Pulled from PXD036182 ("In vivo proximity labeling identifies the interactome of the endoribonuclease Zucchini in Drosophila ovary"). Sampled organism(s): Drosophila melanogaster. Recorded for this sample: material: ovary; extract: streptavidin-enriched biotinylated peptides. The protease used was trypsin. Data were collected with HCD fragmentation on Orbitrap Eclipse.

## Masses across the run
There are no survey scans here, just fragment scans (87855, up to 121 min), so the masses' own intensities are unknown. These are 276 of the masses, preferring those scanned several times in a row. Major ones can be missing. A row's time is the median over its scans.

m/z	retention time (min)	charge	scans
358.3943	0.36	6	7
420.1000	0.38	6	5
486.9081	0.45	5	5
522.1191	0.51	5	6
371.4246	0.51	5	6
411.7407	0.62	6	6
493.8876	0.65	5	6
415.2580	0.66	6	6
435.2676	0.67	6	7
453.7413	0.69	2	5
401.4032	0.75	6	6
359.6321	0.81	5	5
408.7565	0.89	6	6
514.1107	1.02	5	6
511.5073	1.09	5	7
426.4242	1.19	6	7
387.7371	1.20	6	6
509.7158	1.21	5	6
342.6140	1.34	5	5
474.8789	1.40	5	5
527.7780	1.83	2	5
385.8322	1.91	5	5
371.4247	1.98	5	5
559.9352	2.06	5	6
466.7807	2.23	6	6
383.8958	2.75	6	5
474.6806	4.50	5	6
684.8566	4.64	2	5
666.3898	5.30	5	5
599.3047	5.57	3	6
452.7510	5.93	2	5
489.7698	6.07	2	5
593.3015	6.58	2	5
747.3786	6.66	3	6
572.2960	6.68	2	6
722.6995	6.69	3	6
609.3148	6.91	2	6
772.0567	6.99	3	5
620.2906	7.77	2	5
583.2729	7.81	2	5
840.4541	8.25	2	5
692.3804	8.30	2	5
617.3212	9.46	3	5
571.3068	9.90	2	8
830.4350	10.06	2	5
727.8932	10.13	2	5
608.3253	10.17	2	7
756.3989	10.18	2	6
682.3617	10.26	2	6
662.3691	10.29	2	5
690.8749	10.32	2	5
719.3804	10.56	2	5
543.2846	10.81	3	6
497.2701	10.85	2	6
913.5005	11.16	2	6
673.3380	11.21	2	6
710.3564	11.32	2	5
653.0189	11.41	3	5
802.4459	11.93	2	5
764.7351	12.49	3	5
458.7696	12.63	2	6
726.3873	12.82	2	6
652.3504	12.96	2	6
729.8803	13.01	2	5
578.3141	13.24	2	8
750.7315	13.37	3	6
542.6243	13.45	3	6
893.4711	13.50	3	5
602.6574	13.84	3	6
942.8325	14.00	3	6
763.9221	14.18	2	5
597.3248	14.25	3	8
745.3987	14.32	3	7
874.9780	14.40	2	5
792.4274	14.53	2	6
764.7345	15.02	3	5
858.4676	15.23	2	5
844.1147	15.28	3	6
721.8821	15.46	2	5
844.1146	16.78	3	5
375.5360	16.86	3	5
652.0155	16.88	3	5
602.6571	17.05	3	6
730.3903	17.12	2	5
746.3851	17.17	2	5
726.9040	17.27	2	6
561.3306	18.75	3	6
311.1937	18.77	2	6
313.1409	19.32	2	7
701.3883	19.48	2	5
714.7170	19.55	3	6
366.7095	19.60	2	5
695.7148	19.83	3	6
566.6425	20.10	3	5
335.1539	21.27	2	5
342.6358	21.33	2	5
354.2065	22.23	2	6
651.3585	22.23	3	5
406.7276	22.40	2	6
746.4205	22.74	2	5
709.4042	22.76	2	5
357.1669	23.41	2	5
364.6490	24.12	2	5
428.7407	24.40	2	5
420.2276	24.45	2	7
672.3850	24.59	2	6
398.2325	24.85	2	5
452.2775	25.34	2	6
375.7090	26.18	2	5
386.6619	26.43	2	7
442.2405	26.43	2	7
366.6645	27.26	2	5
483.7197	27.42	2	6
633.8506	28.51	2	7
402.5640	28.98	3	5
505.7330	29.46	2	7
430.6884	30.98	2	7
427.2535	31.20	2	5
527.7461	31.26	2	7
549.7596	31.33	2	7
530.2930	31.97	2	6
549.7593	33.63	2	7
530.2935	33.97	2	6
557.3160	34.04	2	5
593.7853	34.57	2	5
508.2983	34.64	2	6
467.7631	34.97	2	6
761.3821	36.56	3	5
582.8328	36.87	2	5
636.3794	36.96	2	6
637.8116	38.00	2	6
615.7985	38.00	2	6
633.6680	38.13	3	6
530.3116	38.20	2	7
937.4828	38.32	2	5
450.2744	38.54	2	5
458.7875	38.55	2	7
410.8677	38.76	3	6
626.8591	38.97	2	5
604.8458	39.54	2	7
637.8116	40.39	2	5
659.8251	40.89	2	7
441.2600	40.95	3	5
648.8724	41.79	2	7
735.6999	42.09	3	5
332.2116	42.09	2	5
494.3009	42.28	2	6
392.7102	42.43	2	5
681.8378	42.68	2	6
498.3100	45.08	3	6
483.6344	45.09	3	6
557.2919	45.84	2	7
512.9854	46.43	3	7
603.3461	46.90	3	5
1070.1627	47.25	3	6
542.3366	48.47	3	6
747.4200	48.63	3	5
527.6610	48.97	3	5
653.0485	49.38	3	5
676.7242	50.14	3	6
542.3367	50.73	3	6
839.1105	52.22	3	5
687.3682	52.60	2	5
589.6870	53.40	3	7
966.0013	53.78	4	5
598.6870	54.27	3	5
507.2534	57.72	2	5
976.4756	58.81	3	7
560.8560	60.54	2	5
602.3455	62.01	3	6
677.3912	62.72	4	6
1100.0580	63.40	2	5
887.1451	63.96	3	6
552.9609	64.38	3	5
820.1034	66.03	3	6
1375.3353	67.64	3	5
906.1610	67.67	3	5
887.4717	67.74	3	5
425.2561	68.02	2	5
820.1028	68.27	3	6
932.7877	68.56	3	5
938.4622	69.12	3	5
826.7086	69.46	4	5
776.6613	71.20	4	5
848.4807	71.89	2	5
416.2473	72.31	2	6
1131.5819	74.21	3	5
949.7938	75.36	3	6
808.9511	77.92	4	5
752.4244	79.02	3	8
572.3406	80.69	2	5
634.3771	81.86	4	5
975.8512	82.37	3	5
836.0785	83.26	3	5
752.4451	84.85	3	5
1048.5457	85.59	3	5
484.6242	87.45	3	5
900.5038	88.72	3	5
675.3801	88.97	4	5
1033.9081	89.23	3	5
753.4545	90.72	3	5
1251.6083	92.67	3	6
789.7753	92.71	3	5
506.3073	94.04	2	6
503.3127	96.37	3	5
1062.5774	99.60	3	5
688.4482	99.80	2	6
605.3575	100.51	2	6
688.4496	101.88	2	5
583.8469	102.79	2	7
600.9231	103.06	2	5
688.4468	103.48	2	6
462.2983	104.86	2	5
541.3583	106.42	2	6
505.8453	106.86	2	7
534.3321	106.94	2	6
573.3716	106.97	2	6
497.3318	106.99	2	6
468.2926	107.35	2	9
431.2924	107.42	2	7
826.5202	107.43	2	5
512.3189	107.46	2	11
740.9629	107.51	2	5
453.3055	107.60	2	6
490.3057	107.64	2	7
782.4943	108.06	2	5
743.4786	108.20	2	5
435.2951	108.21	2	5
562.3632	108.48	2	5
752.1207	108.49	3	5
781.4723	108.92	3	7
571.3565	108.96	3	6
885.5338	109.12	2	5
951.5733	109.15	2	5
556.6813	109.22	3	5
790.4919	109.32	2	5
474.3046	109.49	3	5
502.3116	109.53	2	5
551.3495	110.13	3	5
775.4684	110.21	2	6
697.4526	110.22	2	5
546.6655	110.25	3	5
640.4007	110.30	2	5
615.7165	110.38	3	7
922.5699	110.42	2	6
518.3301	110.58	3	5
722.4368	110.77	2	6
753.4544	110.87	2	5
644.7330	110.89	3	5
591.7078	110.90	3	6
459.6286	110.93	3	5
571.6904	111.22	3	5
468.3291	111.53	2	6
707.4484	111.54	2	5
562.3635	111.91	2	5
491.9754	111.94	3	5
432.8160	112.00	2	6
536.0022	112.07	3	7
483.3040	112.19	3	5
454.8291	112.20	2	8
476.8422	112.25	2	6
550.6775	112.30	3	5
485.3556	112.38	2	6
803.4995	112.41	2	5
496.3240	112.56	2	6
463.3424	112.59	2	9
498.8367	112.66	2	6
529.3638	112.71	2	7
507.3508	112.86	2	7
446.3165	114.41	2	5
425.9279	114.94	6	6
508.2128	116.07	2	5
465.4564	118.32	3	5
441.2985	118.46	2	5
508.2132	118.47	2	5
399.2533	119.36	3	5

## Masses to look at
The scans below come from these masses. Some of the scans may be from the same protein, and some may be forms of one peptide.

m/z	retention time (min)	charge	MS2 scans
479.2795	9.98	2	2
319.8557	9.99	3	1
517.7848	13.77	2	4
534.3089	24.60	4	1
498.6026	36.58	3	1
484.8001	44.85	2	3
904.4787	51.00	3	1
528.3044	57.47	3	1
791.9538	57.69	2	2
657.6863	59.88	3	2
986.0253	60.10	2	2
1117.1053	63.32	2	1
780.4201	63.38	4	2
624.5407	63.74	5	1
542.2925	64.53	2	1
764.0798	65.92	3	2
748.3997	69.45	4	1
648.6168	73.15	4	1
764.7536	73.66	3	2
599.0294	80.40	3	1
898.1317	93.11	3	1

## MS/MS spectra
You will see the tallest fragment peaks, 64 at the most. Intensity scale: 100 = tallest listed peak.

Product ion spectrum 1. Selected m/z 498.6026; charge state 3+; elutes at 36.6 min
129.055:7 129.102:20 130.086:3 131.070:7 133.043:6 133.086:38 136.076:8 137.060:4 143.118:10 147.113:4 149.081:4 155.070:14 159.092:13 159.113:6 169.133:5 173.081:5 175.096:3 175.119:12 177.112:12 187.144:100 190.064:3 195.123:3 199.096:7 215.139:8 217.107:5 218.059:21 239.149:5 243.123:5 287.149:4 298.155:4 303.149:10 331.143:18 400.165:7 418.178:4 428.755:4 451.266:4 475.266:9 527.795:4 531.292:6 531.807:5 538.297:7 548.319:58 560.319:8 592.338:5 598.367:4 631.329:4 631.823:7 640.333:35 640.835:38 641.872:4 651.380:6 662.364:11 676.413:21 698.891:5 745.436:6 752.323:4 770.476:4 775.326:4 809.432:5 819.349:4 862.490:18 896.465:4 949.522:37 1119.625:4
Plausible peptides:
- TIC(cam)GISWKPLYR, probability 99%
Source protein: Coatomer subunit alpha (alphaCOP, O77285)
Peak labels:
175.12: y1
451.27: y3
548.32: y4
676.41: y5
862.49: y6
949.52: y7
475.27: y7^2
531.81: y8^2
1119.63: y9
560.32: y9^2
640.33: y10^2
215.14: b2
531.29: y4-17
631.33: y10-18^2
631.82: y10-17^2
187.14: a2
190.06: int(C(cam)G-28)
218.06: int(C(cam)G)
331.14: int(IC(cam)G)
418.18: int(C(cam)GIS)
133.04: Imm-C(cam)
136.08: Imm-Y
159.09: Imm-W
640.84: y10^2 isotope

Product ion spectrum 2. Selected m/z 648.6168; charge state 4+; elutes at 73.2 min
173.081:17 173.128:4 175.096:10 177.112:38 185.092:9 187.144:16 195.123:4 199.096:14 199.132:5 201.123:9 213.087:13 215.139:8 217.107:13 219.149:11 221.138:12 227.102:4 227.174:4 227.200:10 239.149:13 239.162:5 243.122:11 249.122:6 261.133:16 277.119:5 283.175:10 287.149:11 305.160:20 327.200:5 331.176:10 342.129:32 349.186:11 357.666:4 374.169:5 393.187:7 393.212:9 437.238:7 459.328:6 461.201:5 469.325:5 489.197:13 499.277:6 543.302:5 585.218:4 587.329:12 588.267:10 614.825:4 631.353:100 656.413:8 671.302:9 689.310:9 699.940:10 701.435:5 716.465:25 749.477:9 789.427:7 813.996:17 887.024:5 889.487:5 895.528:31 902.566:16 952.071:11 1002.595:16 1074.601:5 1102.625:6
Plausible peptides:
- DPEFVTLYEVQRLVSVGSIKLAK, probability 99%
Source protein: Coatomer subunit alpha (alphaCOP, O77285)
Peak labels:
459.33: y4
716.47: y7
902.57: y9
699.94: y13^2
749.48: y14^2
814.00: y15^2
895.53: y16^2
952.07: y17^2
1002.60: y18^2
213.09: b2
342.13: b3
489.20: b4
588.27: b5
689.31: b6
201.12: y2-17
887.02: y16-17^2
671.30: b6-18
185.09: a2
461.20: a4
374.17: int(PEF)

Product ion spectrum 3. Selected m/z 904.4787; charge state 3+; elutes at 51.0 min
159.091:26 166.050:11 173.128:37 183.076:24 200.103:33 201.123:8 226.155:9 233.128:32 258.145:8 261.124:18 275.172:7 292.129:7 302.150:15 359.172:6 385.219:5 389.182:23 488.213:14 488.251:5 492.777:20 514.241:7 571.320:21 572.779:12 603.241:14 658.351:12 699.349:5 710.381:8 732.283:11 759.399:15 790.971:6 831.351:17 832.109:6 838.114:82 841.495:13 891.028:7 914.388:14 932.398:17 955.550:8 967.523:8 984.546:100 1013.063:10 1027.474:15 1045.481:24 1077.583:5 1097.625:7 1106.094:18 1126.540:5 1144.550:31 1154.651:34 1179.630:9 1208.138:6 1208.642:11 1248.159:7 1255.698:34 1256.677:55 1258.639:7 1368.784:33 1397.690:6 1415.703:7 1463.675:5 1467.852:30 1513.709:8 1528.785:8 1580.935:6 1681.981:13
Plausible peptides:
- AQPGFGEDEVTIVLTGLPKTSPAQQK, probability 99%
Source protein: Vitellogenin-3 (Yp3, P06607)
Peak labels:
275.17: y2
571.32: y5
658.35: y6
759.40: y7
984.55: y9
492.78: y9^2
1097.63: y10
1154.65: y11
1255.70: y12
1368.78: y13
1467.85: y14
1580.94: y15
790.97: y15^2
1681.98: y16
841.50: y16^2
891.03: y17^2
955.55: y18^2
1013.06: y19^2
1077.58: y20^2
1106.09: y21^2
1179.63: y22^2
1208.14: y23^2
1256.68: y24^2
838.11: y24^3
200.10: b2
258.15: y2-17
385.22: y3-18
967.52: y9-17
1248.16: y24-17^2
183.08: b2-17
173.13: int(VT-28)
201.12: int(VT)
226.16: int(PK)
302.15: int(PGF)
359.17: int(PGFG)
488.21: int(PGFGE)
603.24: int(PGFGED)
1208.64: y23^2 isotope

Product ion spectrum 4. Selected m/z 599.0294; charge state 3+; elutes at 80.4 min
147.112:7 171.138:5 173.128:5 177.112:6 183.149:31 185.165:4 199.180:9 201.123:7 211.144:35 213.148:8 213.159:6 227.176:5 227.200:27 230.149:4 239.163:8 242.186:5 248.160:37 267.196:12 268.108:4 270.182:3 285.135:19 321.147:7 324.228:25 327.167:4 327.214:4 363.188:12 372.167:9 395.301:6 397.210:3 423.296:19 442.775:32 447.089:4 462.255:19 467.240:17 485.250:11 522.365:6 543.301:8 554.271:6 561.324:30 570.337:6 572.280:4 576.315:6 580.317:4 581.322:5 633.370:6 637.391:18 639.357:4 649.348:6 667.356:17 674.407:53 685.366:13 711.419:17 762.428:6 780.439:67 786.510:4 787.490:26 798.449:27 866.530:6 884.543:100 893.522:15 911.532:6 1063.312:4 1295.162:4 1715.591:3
Plausible peptides:
- FHSILISIPLLVVDTK, probability 99%
Source protein: Coatomer subunit alpha (alphaCOP, O77285)
Peak labels:
147.11: y1
248.16: y2
363.19: y3
462.26: y4
561.32: y5
674.41: y6
787.49: y7
884.54: y8
442.78: y8^2
285.14: b2
372.17: b3
485.25: b4
711.42: b6
798.45: b7
911.53: b8
230.15: y2-18
866.53: y8-18
467.24: b4-18
580.32: b5-18
780.44: b7-18
893.52: b8-18
173.13: int(SI-28)
183.15: int(IP-28)
185.17: int(LV-28)
199.18: int(IL-28)
201.12: int(SI)
211.14: int(IP)
213.16: int(LV)
227.18: int(IL)
324.23: int(IPL)
423.30: int(PLLV)
522.37: int(PLLVV)
637.39: int(PLLVVD)

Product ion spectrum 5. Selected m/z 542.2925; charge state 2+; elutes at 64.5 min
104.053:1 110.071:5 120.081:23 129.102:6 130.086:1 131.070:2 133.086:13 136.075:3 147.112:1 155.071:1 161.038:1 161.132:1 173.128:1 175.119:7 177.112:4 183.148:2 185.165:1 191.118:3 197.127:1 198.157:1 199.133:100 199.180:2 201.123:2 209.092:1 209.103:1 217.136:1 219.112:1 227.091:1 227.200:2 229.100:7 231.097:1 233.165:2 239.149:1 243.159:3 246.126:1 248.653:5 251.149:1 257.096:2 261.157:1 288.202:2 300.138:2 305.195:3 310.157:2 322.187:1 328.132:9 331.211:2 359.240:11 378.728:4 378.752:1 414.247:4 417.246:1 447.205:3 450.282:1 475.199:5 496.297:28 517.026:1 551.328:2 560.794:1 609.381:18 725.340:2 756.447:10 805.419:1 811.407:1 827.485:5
Plausible peptides:
- C(pyrocam)IAFLHALR, probability 75%
- something unlisted, probability 25%
Source protein: Translation initiation factor eIF2B subunit delta (eIF2Bdelta, Q9W1Q8), if the peptide is right
Peak labels:
175.12: y1
288.20: y2
359.24: y3
496.30: y4
248.65: y4^2
609.38: y5
305.20: y5^2
756.45: y6
378.73: y6^2
827.49: y7
414.25: y7^2
257.10: b2
328.13: b3
475.20: b4
725.34: b6
229.10: a2
300.14: a3
447.21: a4
191.12: int(AF-28)
209.10: int(HA)
219.11: int(AF)
233.17: int(FL-28)
251.15: int(LH)
261.16: int(FL)
322.19: int(LHA)
110.07: Imm-H
120.08: Imm-F

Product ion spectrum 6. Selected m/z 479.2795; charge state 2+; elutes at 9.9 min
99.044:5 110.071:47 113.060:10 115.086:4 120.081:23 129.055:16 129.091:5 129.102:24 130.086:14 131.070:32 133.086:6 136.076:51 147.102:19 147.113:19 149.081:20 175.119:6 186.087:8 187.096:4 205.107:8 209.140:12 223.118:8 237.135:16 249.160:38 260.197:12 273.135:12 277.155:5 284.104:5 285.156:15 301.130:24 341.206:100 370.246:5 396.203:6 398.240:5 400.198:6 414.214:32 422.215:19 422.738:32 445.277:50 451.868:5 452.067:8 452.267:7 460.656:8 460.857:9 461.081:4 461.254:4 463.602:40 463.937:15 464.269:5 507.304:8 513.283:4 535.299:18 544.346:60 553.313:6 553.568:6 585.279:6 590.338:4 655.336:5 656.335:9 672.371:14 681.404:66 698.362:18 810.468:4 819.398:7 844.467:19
Plausible peptides:
- IYHVGQIK, probability 99%
Source protein: Vitellogenin-3 (Yp3, P06607)
Peak labels:
147.11: y1
260.20: y2
445.28: y4
544.35: y5
681.40: y6
341.21: y6^2
844.47: y7
422.74: y7^2
277.16: b2
414.21: b3
513.28: b4
698.36: b6
129.10: y1-18
130.09: y1-17
370.25: y3-18
396.20: b3-18
249.16: a2
186.09: int(GQ)
209.14: int(HV-28)
237.14: int(HV)
273.14: int(YH-28)
285.16: int(VGQ)
301.13: int(YH)
398.24: int(VGQI)
400.20: int(YHV)
422.22: int(HVGQ)
110.07: Imm-H
136.08: Imm-Y

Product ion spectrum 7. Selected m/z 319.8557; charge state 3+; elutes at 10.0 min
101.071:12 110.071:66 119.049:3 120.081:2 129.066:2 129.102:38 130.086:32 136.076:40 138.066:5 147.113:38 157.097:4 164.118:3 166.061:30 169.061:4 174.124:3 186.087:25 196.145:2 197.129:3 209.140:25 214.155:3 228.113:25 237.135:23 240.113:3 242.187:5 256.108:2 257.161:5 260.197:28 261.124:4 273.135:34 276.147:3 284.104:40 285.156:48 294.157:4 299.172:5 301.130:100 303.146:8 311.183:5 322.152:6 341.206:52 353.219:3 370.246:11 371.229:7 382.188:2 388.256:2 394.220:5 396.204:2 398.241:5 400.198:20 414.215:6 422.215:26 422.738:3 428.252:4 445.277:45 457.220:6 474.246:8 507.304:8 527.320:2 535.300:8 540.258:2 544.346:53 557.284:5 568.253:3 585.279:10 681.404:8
Same neutral mass as scan 6, at another charge and at about the same time. Recurring here: scan 6's b3, y1, y2, y4, y5, y6, y6^2 and y7^2.
Plausible peptides:
- IYHVGQIK, probability 99%
Source protein: Vitellogenin-3 (Yp3, P06607)
Peak labels:
147.11: y1
260.20: y2
388.26: y3
445.28: y4
544.35: y5
681.40: y6
341.21: y6^2
422.74: y7^2
414.22: b3
129.10: y1-18
130.09: y1-17
242.19: y2-18
370.25: y3-18
371.23: y3-17
428.25: y4-17
527.32: y5-17
396.20: b3-18
285.16: int(VGQ)
294.16: int(HVG)
299.17: int(GQI)
398.24: int(VGQI)
400.20: int(YHV)
422.22: int(HVGQ)
457.22: int(YHVG)
101.07: Imm-Q
110.07: Imm-H
136.08: Imm-Y

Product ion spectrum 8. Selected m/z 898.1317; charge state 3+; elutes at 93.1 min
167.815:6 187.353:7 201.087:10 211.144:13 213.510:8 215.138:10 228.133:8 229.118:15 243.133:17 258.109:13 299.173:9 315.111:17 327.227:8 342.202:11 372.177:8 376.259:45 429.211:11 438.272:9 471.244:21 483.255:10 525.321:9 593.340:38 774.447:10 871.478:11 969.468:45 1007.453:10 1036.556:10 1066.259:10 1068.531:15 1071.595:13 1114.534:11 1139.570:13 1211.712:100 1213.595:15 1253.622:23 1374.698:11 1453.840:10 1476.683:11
Plausible peptides:
- LHATGIPC(cam)TYVLINAVGYVMAEATK, probability 90%
Source protein: Translation initiation factor eIF2B subunit delta (eIF2Bdelta, Q9W1Q8)
Peak labels:
969.47: y9
1068.53: y10
1139.57: y11
1253.62: y12
871.48: y16^2
593.34: b6
1114.53: b10
1213.60: b11
228.13: int(AVG)
299.17: int(INA)

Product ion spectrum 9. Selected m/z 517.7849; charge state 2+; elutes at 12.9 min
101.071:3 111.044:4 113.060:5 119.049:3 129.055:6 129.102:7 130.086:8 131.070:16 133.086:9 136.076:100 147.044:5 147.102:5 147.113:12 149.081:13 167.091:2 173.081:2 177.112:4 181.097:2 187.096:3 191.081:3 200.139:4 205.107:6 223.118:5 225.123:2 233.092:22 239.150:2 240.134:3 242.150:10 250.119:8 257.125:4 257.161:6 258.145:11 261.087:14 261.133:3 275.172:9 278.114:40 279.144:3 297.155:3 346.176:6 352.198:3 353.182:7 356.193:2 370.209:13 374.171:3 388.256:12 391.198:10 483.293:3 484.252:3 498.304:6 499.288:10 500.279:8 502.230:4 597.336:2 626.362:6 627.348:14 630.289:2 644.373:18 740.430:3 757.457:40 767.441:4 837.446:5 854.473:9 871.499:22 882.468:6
Plausible peptides:
- YNLQQLQK, probability 99%
Source protein: Vitellogenin-3 (Yp3, P06607)
Peak labels:
147.11: y1
275.17: y2
388.26: y3
644.37: y5
757.46: y6
871.50: y7
278.11: b2
391.20: b3
129.10: y1-18
130.09: y1-17
257.16: y2-18
258.15: y2-17
498.30: y4-18
499.29: y4-17
627.35: y5-17
740.43: y6-17
854.47: y7-17
261.09: b2-17
374.17: b3-17
502.23: b4-17
630.29: b5-17
250.12: a2
242.15: int(LQ)
257.13: int(QQ)
356.19: int(NLQ)
370.21: int(LQQ)
483.29: int(LQQL)
484.25: int(NLQQ)
101.07: Imm-Q
136.08: Imm-Y

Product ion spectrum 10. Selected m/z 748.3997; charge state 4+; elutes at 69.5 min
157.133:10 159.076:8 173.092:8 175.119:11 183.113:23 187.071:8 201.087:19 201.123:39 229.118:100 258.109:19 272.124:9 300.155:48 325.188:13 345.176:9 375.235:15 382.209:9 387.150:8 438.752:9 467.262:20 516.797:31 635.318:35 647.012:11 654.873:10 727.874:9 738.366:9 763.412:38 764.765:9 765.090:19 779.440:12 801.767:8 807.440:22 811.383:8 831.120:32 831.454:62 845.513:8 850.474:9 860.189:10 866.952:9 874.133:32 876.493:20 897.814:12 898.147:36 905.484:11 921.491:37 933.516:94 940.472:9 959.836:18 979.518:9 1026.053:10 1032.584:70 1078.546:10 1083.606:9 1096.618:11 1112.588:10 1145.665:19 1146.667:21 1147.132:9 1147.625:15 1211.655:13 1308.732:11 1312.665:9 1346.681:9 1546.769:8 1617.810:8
Plausible peptides:
- LDAAEAQQLLRIC(cam)AEYIVGLKMETVR, probability 99%
Source protein: Coatomer subunit alpha (alphaCOP, O77285)
Peak labels:
175.12: y1
375.24: y3
635.32: y5
763.41: y6
382.21: y6^2
876.49: y7
438.75: y7^2
933.52: y8
467.26: y8^2
1032.58: y9
516.80: y9^2
1145.67: y10
1308.73: y11
654.87: y11^2
1026.05: y17^2
807.44: y20^3
831.12: y21^3
874.13: y22^3
897.81: y23^3
921.49: y24^3
959.84: y25^3
229.12: b2
300.16: b3
940.47: b9
201.12: a2
159.08: int(DA-28)
173.09: int(AE-28)
187.07: int(DA)
201.09: int(AE)
258.11: int(DAA)
272.12: int(AAE)
387.15: int(DAAE)
831.45: y21^3 isotope
898.15: y23^3 isotope
1146.67: y10 isotope

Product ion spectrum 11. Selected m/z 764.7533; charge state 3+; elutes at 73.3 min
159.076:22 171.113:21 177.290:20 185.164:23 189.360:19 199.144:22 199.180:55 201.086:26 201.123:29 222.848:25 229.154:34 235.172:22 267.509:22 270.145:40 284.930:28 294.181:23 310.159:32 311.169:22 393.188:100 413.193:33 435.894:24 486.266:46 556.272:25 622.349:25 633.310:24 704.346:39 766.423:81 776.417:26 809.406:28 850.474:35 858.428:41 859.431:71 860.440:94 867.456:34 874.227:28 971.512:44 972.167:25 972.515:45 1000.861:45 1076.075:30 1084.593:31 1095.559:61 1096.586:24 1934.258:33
Plausible peptides:
- SAK(cam)AASGDLIIIDLGSTLTNFK, probability 25%
- (cam)-SAKAASGDLIIIDLGSTLTNFK, probability 15%
- something unlisted, probability 60%
Same sequence; the site is what is uncertain.
Source protein: Vitellogenin-3 (Yp3, P06607), if the peptide is right
Peak labels for the leading candidate:
294.18: y2
622.35: y5
867.46: y8
1095.56: y10
159.08: b2
486.27: b5
858.43: b9
971.51: b10
1084.59: b11
556.27: b6-17
776.42: b16-18^2
972.52: b10 isotope

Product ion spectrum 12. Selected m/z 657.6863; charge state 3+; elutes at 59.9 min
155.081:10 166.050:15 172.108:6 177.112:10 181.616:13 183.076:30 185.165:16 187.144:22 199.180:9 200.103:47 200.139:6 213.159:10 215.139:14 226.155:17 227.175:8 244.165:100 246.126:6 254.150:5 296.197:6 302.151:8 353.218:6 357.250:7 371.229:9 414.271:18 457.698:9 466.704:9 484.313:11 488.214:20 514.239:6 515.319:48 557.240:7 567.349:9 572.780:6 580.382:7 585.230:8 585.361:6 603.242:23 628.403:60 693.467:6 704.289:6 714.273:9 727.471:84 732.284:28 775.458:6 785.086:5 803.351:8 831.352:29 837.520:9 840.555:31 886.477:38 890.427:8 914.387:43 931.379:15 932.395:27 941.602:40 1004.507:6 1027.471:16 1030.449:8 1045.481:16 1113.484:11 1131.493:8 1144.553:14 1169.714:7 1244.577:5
Compared with scan 3, this peptide measures about 740.38 Da lighter. Recurring here: scan 3's b2. Shifted by that mass: scan 3's y9 to 244.17 (y2 here), y10 to 357.25 (y3 here), y11 to 414.27 (y4 here), y12 to 515.32 (y5 here), y13 to 628.40 (y6 here).
Plausible peptides:
- AQPGFGEDEVTIVLTGLPK, probability 99%
Source protein: Vitellogenin-3 (Yp3, P06607)
Peak labels:
244.17: y2
357.25: y3
414.27: y4
515.32: y5
628.40: y6
727.47: y7
840.56: y8
941.60: y9
1169.71: y11
585.36: y11^2
886.48: y17^2
200.10: b2
931.38: b9
1030.45: b10
1131.49: b11
1244.58: b12
226.16: y2-18
183.08: b2-17
1113.48: b11-18
172.11: a2
155.08: int(PG)
185.17: int(IV-28)
187.14: int(TI-28)
213.16: int(IV)
215.14: int(TI)
302.15: int(PGF)
371.23: int(VLTG)
488.21: int(PGFGE)
603.24: int(PGFGED)

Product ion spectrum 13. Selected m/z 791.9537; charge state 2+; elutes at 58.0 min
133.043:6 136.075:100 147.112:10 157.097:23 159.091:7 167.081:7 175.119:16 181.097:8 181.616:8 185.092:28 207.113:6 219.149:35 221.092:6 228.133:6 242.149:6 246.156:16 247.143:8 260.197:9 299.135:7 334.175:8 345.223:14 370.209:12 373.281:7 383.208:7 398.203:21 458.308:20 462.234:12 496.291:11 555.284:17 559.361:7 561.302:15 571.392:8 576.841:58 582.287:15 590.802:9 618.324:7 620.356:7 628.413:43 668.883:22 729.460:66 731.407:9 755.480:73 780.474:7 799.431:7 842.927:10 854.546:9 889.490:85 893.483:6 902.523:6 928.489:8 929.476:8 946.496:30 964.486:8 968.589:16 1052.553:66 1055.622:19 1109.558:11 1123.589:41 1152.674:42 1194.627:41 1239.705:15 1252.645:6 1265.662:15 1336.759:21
Plausible peptides:
- FVPSPSNVPVWIIK, probability 99%
Source protein: Vitellogenin-3 (Yp3, P06607)
Peak labels:
147.11: y1
260.20: y2
373.28: y3
559.36: y4
755.48: y6
854.55: y7
968.59: y8
1055.62: y9
1152.67: y10
576.84: y10^2
1239.71: y11
620.36: y11^2
1336.76: y12
668.88: y12^2
247.14: b2
219.15: a2
299.14: int(PSN)
383.21: int(PVW)
398.20: int(PSNV)
496.29: int(PVWI)
582.29: int(PSPSNV)
159.09: Imm-W

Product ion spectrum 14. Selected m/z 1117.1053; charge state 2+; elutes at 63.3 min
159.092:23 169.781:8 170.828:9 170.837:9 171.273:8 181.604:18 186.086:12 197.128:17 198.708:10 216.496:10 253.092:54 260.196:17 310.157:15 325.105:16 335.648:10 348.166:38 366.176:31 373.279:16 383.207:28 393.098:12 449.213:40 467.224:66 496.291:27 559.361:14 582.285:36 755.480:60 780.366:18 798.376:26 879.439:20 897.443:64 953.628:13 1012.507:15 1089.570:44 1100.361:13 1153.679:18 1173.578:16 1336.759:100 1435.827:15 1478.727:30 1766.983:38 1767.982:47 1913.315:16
Against scan 13, this peptide measures about 650.30 Da heavier. Recurring here: scan 13's y2, y3, y4, y6 and y12. Moved by the same mass: that scan's b2 to 897.44 (b8 here).
Plausible peptides:
- HDLTPSFVPSPSNVPVWIIK, probability 90%
Source protein: Vitellogenin-3 (Yp3, P06607)
Peak labels:
260.20: y2
373.28: y3
559.36: y4
755.48: y6
1336.76: y12
1435.83: y13
1766.98: y16
253.09: b2
366.18: b3
467.22: b4
798.38: b7
897.44: b8
1478.73: b14
348.17: b3-18
449.21: b4-18
780.37: b7-18
879.44: b8-18
197.13: int(VP)
383.21: int(PVW)
496.29: int(PVWI)
582.29: int(PSPSNV)
159.09: Imm-W
1767.98: y16 isotope

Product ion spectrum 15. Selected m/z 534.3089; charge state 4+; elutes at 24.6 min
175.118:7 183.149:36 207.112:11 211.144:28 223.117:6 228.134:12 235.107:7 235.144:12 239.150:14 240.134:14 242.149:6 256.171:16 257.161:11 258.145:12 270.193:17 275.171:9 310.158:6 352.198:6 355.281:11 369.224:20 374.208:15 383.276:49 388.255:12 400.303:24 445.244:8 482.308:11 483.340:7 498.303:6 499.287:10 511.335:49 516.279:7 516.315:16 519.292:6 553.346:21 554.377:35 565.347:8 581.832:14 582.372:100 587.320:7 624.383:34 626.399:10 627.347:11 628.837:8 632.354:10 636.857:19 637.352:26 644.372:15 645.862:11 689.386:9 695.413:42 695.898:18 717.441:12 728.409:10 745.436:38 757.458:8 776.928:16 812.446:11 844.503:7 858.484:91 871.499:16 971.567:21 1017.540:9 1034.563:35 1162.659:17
Against scan 9, this peptide measures about 1099.65 Da heavier. Shared peaks include scan 9's y2, y3, y5, y6 and y7.
Plausible peptides:
- RLIQAYVQKYNLQQLQK, probability 99%
Source protein: Vitellogenin-3 (Yp3, P06607)
Peak labels:
275.17: y2
388.26: y3
516.32: y4
644.37: y5
757.46: y6
871.50: y7
1034.56: y8
1162.66: y9
581.83: y9^2
645.86: y10^2
776.93: y12^2
812.45: y13^2
270.19: b2
383.28: b3
511.34: b4
256.17: b4^2
582.37: b5
745.44: b6
844.50: b7
689.39: b11^2
257.16: y2-18
258.15: y2-17
498.30: y4-18
499.29: y4-17
627.35: y5-17
1017.54: y8-17
637.35: y10-17^2
565.35: b5-17
728.41: b6-17
355.28: a3
483.34: a4
554.38: a5
717.44: a6
207.11: int(AY-28)
228.13: int(VQ)
235.11: int(AY)
242.15: int(IQ)
519.29: int(YVQK)

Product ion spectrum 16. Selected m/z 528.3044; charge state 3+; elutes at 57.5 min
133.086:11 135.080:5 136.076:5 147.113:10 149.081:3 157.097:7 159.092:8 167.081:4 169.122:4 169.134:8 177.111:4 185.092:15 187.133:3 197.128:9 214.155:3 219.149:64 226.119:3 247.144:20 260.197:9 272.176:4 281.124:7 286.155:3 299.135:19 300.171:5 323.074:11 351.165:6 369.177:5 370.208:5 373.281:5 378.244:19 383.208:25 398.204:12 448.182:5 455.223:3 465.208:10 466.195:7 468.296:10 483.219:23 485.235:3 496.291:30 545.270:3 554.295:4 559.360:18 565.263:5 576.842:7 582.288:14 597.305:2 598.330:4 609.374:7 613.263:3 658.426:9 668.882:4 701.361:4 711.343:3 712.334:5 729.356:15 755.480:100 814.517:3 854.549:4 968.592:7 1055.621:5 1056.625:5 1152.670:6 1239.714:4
The same neutral mass as scan 13, at another charge. The peaks in common include that scan's y6, y7, y8, y9, y10, y10^2, y11 and y12^2.
Plausible peptides:
- FVPSPSNVPVWIIK, probability 99%
Source protein: Vitellogenin-3 (Yp3, P06607)
Peak labels:
147.11: y1
260.20: y2
373.28: y3
559.36: y4
658.43: y5
755.48: y6
378.24: y6^2
854.55: y7
968.59: y8
1055.62: y9
1152.67: y10
576.84: y10^2
1239.71: y11
668.88: y12^2
247.14: b2
729.36: b7
597.31: b6-18
711.34: b7-18
712.33: b7-17
219.15: a2
701.36: a7
157.10: int(PS-28)
167.08: int(PS-18)
169.13: int(VP-28)
185.09: int(PS)
197.13: int(VP)
272.18: int(WI-28)
281.12: int(PSN-18)
286.16: int(VW)
299.14: int(PSN)
300.17: int(WI)
369.18: int(PSPS)
383.21: int(PVW)
398.20: int(PSNV)
483.22: int(PSPSN)
496.29: int(PVWI)
582.29: int(PSPSNV)
609.37: int(PVWII)
159.09: Imm-W
1056.63: y9 isotope

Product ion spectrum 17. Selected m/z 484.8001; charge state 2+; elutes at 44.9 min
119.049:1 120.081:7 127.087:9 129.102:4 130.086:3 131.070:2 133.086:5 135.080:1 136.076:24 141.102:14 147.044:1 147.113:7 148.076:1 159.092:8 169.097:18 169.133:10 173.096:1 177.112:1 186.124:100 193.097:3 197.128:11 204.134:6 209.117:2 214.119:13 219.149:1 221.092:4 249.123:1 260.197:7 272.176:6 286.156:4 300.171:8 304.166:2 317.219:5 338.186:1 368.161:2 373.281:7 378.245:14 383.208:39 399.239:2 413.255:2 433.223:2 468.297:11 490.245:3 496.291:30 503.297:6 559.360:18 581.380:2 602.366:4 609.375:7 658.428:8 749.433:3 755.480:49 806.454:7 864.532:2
Against scan 16, the neutral mass is about 614.31 Da lighter. The peaks in common include scan 16's y1, y2, y3, y4, y5, y6 and y6^2.
Plausible peptides:
- NVPVWIIK, probability 99%
Source protein: Vitellogenin-3 (Yp3, P06607)
Peak labels:
147.11: y1
260.20: y2
373.28: y3
559.36: y4
658.43: y5
755.48: y6
378.25: y6^2
214.12: b2
129.10: y1-18
130.09: y1-17
186.12: a2
169.13: int(VP-28)
197.13: int(VP)
272.18: int(WI-28)
286.16: int(VW)
300.17: int(WI)
383.21: int(PVW)
399.24: int(VWI)
413.26: int(WII)
496.29: int(PVWI)
609.38: int(PVWII)
159.09: Imm-W

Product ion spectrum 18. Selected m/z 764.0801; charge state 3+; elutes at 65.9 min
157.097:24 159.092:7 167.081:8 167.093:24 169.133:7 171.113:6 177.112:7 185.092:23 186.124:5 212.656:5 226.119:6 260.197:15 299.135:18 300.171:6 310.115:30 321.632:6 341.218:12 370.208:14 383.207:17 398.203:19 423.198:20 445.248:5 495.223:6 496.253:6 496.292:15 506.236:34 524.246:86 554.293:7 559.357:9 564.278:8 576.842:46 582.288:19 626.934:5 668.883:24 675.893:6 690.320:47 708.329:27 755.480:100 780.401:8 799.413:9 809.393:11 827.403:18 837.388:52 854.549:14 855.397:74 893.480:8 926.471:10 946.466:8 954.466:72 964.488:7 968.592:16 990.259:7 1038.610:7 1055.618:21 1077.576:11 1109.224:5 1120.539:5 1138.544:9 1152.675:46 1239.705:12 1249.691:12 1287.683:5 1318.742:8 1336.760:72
Relative to scan 14, the neutral mass is about 57.02 Da heavier. Shared peaks include scan 14's y2, y4, y6 and y12. Shifted by that mass: that scan's b2 to 310.12, b3 to 423.20, b4 to 524.25, b7 to 855.40, b8 to 954.47.
Plausible peptides:
- (cam)-HDLTPSFVPSPSNVPVWIIK, probability 65%
- H(cam)DLTPSFVPSPSNVPVWIIK, probability 10%
- something unlisted, probability 25%
Same sequence; the site is what is uncertain.
Source protein: Vitellogenin-3 (Yp3, P06607), if the peptide is right
Peak labels for the leading candidate:
260.20: y2
559.36: y4
755.48: y6
854.55: y7
968.59: y8
1055.62: y9
1152.68: y10
576.84: y10^2
1239.71: y11
1336.76: y12
668.88: y12^2
310.12: b2
423.20: b3
524.25: b4
708.33: b6
855.40: b7
954.47: b8
1138.54: b10
1318.74: y12-18
506.24: b4-18
690.32: b6-18
837.39: b7-18
1120.54: b10-18
167.09: a1
496.25: a4
827.40: a7
926.47: a8
157.10: int(PS-28)
167.08: int(PS-18)
185.09: int(PS)
299.14: int(PSN)
300.17: int(WI)
383.21: int(PVW)
398.20: int(PSNV)
496.29: int(PVWI)
582.29: int(PSPSNV)
159.09: Imm-W

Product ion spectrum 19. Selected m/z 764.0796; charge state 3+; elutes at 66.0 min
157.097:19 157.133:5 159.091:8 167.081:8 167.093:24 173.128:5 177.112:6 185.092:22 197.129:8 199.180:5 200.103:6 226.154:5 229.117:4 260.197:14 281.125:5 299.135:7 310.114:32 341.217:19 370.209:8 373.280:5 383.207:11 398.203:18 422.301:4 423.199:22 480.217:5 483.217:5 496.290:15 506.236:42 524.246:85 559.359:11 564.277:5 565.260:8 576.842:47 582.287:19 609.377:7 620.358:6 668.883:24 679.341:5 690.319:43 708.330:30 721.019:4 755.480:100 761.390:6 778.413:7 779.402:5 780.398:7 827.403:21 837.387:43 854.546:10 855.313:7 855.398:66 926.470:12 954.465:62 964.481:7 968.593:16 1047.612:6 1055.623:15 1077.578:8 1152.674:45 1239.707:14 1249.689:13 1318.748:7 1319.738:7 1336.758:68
Against scan 14, this peptide measures about 57.02 Da heavier. Shared peaks include that scan's y2, y3, y4, y6 and y12. Moved by the same mass: that scan's b2 to 310.11, b3 to 423.20, b4 to 524.25, b7 to 855.40, b8 to 954.47.
Plausible peptides:
- (cam)-HDLTPSFVPSPSNVPVWIIK, probability 70%
- something unlisted, probability 30%
Source protein: Vitellogenin-3 (Yp3, P06607), if the peptide is right
Peak labels:
260.20: y2
373.28: y3
559.36: y4
755.48: y6
854.55: y7
968.59: y8
1055.62: y9
1152.67: y10
576.84: y10^2
1239.71: y11
620.36: y11^2
1336.76: y12
668.88: y12^2
310.11: b2
423.20: b3
524.25: b4
708.33: b6
855.40: b7
954.47: b8
1318.75: y12-18
1319.74: y12-17
506.24: b4-18
690.32: b6-18
837.39: b7-18
167.09: a1
827.40: a7
926.47: a8
157.10: int(PS-28)
167.08: int(PS-18)
185.09: int(PS)
197.13: int(VP)
229.12: int(DL)
281.13: int(PSN-18)
299.14: int(PSN)
383.21: int(PVW)
398.20: int(PSNV)
483.22: int(PSPSN)
496.29: int(PVWI)
582.29: int(PSPSNV)
609.38: int(PVWII)
159.09: Imm-W

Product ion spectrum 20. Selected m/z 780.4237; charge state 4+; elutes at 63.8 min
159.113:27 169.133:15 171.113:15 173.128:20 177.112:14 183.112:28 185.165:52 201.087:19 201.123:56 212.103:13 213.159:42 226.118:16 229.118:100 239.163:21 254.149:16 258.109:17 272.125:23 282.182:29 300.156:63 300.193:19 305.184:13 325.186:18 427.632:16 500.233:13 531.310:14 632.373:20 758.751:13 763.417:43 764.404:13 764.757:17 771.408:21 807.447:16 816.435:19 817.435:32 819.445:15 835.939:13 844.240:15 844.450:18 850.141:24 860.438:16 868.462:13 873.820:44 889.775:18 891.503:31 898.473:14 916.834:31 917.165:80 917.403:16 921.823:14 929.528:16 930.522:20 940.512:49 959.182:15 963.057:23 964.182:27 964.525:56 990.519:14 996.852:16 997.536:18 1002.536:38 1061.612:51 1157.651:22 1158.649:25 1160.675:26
Against scan 10, this peptide measures about 128.10 Da heavier. Recurring here: scan 10's b2 and b3. Shifted by that mass, divided by the ion's charge: scan 10's y5 to 763.42 (y6 here), y6 to 891.50 (y7 here), y8 to 1061.61 (y9 here), y8^2 to 531.31 (y9^2 here), y9 to 1160.68 (y10 here).
Plausible peptides:
- LDAAEAQQLLRIC(cam)AEYIVGLKMETVRK, probability 99%
Source protein: Coatomer subunit alpha (alphaCOP, O77285)
Peak labels:
632.37: y5
763.42: y6
891.50: y7
1061.61: y9
531.31: y9^2
1160.68: y10
807.45: y20^3
850.14: y21^3
873.82: y22^3
916.83: y23^3
940.51: y24^3
964.18: y25^3
1002.54: y26^3
229.12: b2
300.16: b3
500.23: b5
201.12: a2
171.11: int(GL)
185.17: int(IV-28)
201.09: int(AE)
213.16: int(IV)
258.11: int(DAA)
272.13: int(AAE)
917.17: y23^3 isotope
964.53: y25^3 isotope

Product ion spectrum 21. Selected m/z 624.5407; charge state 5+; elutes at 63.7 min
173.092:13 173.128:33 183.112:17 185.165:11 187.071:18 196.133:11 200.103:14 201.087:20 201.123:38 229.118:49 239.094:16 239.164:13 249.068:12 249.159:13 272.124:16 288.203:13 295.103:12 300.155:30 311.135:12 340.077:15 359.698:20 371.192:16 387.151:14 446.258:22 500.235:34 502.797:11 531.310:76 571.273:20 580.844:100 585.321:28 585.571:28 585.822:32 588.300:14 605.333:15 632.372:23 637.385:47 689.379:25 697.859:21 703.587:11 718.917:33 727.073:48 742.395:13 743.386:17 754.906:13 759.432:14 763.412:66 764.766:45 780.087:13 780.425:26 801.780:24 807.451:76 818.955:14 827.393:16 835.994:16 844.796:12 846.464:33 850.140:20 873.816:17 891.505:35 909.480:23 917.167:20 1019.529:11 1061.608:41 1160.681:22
Same neutral mass as scan 20, at another charge and at about the same time. The peaks in common include scan 20's y6, y7, y9, y9^2, y10, y20^3, y21^3 and y22^3.
Plausible peptides:
- LDAAEAQQLLRIC(cam)AEYIVGLKMETVRK, probability 99%
Source protein: Coatomer subunit alpha (alphaCOP, O77285)
Peak labels:
632.37: y5
763.41: y6
891.51: y7
446.26: y7^2
502.80: y8^2
1061.61: y9
531.31: y9^2
1160.68: y10
580.84: y10^2
637.39: y11^2
718.92: y12^2
818.96: y14^2
689.38: y17^3
727.07: y18^3
764.77: y19^3
807.45: y20^3
850.14: y21^3
873.82: y22^3
229.12: b2
300.16: b3
371.19: b4
500.24: b5
571.27: b6
827.39: b8
605.33: b11^2
201.12: a2
780.43: prec^4
173.09: int(AE-28)
187.07: int(DA)
200.10: int(AQ)
201.09: int(AE)
272.12: int(AAE)
387.15: int(DAAE)

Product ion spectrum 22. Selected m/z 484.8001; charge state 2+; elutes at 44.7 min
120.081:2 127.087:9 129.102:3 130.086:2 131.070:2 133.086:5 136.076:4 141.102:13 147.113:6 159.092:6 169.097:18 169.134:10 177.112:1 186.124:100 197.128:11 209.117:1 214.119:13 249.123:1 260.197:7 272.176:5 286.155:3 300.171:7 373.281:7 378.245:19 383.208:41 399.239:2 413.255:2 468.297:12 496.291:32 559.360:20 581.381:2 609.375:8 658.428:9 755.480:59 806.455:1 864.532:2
Same precursor as scan 17 and at about the same time. Shared peaks include scan 17's b2, y1, y2, y3, y4, y5, y6 and y6^2.
Plausible peptides:
- NVPVWIIK, probability 99%
Source protein: Vitellogenin-3 (Yp3, P06607)
Peak labels:
147.11: y1
260.20: y2
373.28: y3
559.36: y4
658.43: y5
755.48: y6
378.25: y6^2
214.12: b2
129.10: y1-18
130.09: y1-17
186.12: a2
169.13: int(VP-28)
197.13: int(VP)
272.18: int(WI-28)
286.16: int(VW)
300.17: int(WI)
383.21: int(PVW)
399.24: int(VWI)
413.26: int(WII)
496.29: int(PVWI)
609.38: int(PVWII)
159.09: Imm-W

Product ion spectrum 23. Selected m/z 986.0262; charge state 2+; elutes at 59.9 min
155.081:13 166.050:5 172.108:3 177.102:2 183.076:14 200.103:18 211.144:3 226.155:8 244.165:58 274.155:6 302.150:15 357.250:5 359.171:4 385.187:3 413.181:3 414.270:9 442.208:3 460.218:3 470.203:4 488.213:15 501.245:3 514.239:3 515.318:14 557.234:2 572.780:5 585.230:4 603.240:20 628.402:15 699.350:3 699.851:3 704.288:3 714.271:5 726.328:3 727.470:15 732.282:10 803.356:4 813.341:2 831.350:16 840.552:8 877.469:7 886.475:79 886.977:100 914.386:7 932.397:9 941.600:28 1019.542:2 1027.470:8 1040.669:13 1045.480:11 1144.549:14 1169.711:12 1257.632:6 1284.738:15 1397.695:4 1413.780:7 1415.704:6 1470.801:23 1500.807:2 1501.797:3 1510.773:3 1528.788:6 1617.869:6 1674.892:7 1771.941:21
The same neutral mass as scan 12, in a different charge state and at about the same time. Recurring here: that scan's y4, y5, y6, y7, y8, y9, y11 and y17^2.
Plausible peptides:
- AQPGFGEDEVTIVLTGLPK, probability 99%
Source protein: Vitellogenin-3 (Yp3, P06607)
Peak labels:
244.17: y2
357.25: y3
414.27: y4
515.32: y5
628.40: y6
727.47: y7
840.55: y8
941.60: y9
1040.67: y10
1169.71: y11
1284.74: y12
1413.78: y13
1470.80: y14
1617.87: y15
1674.89: y16
1771.94: y17
886.48: y17^2
200.10: b2
501.25: b5
226.16: y2-18
877.47: y17-18^2
183.08: b2-17
172.11: a2
155.08: int(PG)
211.14: int(LP)
302.15: int(PGF)
359.17: int(PGFG)
488.21: int(PGFGE)
603.24: int(PGFGED)
886.98: y17^2 isotope

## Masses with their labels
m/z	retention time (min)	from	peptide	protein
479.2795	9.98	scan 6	IYHVGQIK	Yp3
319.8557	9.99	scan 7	IYHVGQIK	Yp3
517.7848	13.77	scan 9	YNLQQLQK	Yp3
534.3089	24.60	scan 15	RLIQAYVQKYNLQQLQK	Yp3
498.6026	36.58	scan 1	TIC(cam)GISWKPLYR	alphaCOP
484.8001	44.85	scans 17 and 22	NVPVWIIK	Yp3
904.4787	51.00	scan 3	AQPGFGEDEVTIVLTGLPKTSPAQQK	Yp3
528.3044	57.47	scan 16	FVPSPSNVPVWIIK	Yp3
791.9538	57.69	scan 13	FVPSPSNVPVWIIK	Yp3
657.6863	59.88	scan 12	AQPGFGEDEVTIVLTGLPK	Yp3
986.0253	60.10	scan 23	AQPGFGEDEVTIVLTGLPK	Yp3
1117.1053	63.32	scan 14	HDLTPSFVPSPSNVPVWIIK	Yp3
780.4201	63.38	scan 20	LDAAEAQQLLRIC(cam)AEYIVGLKMETVRK	alphaCOP
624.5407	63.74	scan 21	LDAAEAQQLLRIC(cam)AEYIVGLKMETVRK	alphaCOP
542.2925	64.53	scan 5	C(pyrocam)IAFLHALR (uncertain)	eIF2Bdelta, if the peptide is right
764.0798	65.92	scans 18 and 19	(cam)-HDLTPSFVPSPSNVPVWIIK (uncertain)	Yp3, if the peptide is right
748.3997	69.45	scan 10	LDAAEAQQLLRIC(cam)AEYIVGLKMETVR	alphaCOP
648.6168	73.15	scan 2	DPEFVTLYEVQRLVSVGSIKLAK	alphaCOP
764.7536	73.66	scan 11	SAK(cam)AASGDLIIIDLGSTLTNFK (only a guess)	Yp3, if the peptide is right
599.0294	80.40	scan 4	FHSILISIPLLVVDTK	alphaCOP
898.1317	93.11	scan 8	LHATGIPC(cam)TYVLINAVGYVMAEATK	eIF2Bdelta

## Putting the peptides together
- Scans 1, 2, 4, 10, 20 and 21: 5 peptides of Coatomer subunit alpha (alphaCOP, O77285). These scans cover residues 467-489, 1039-1081 and 1177-1188 of its 1234 residues.
- Scans 3, 6, 7, 9, 12, 13, 14, 15, 16, 17, 22 and 23: 8 peptides of Vitellogenin-3 (Yp3, P06607). These scans cover residues 68-95, 114-139 and 143-159 of its 420 residues. Scans 11, 18 and 19 may belong here too.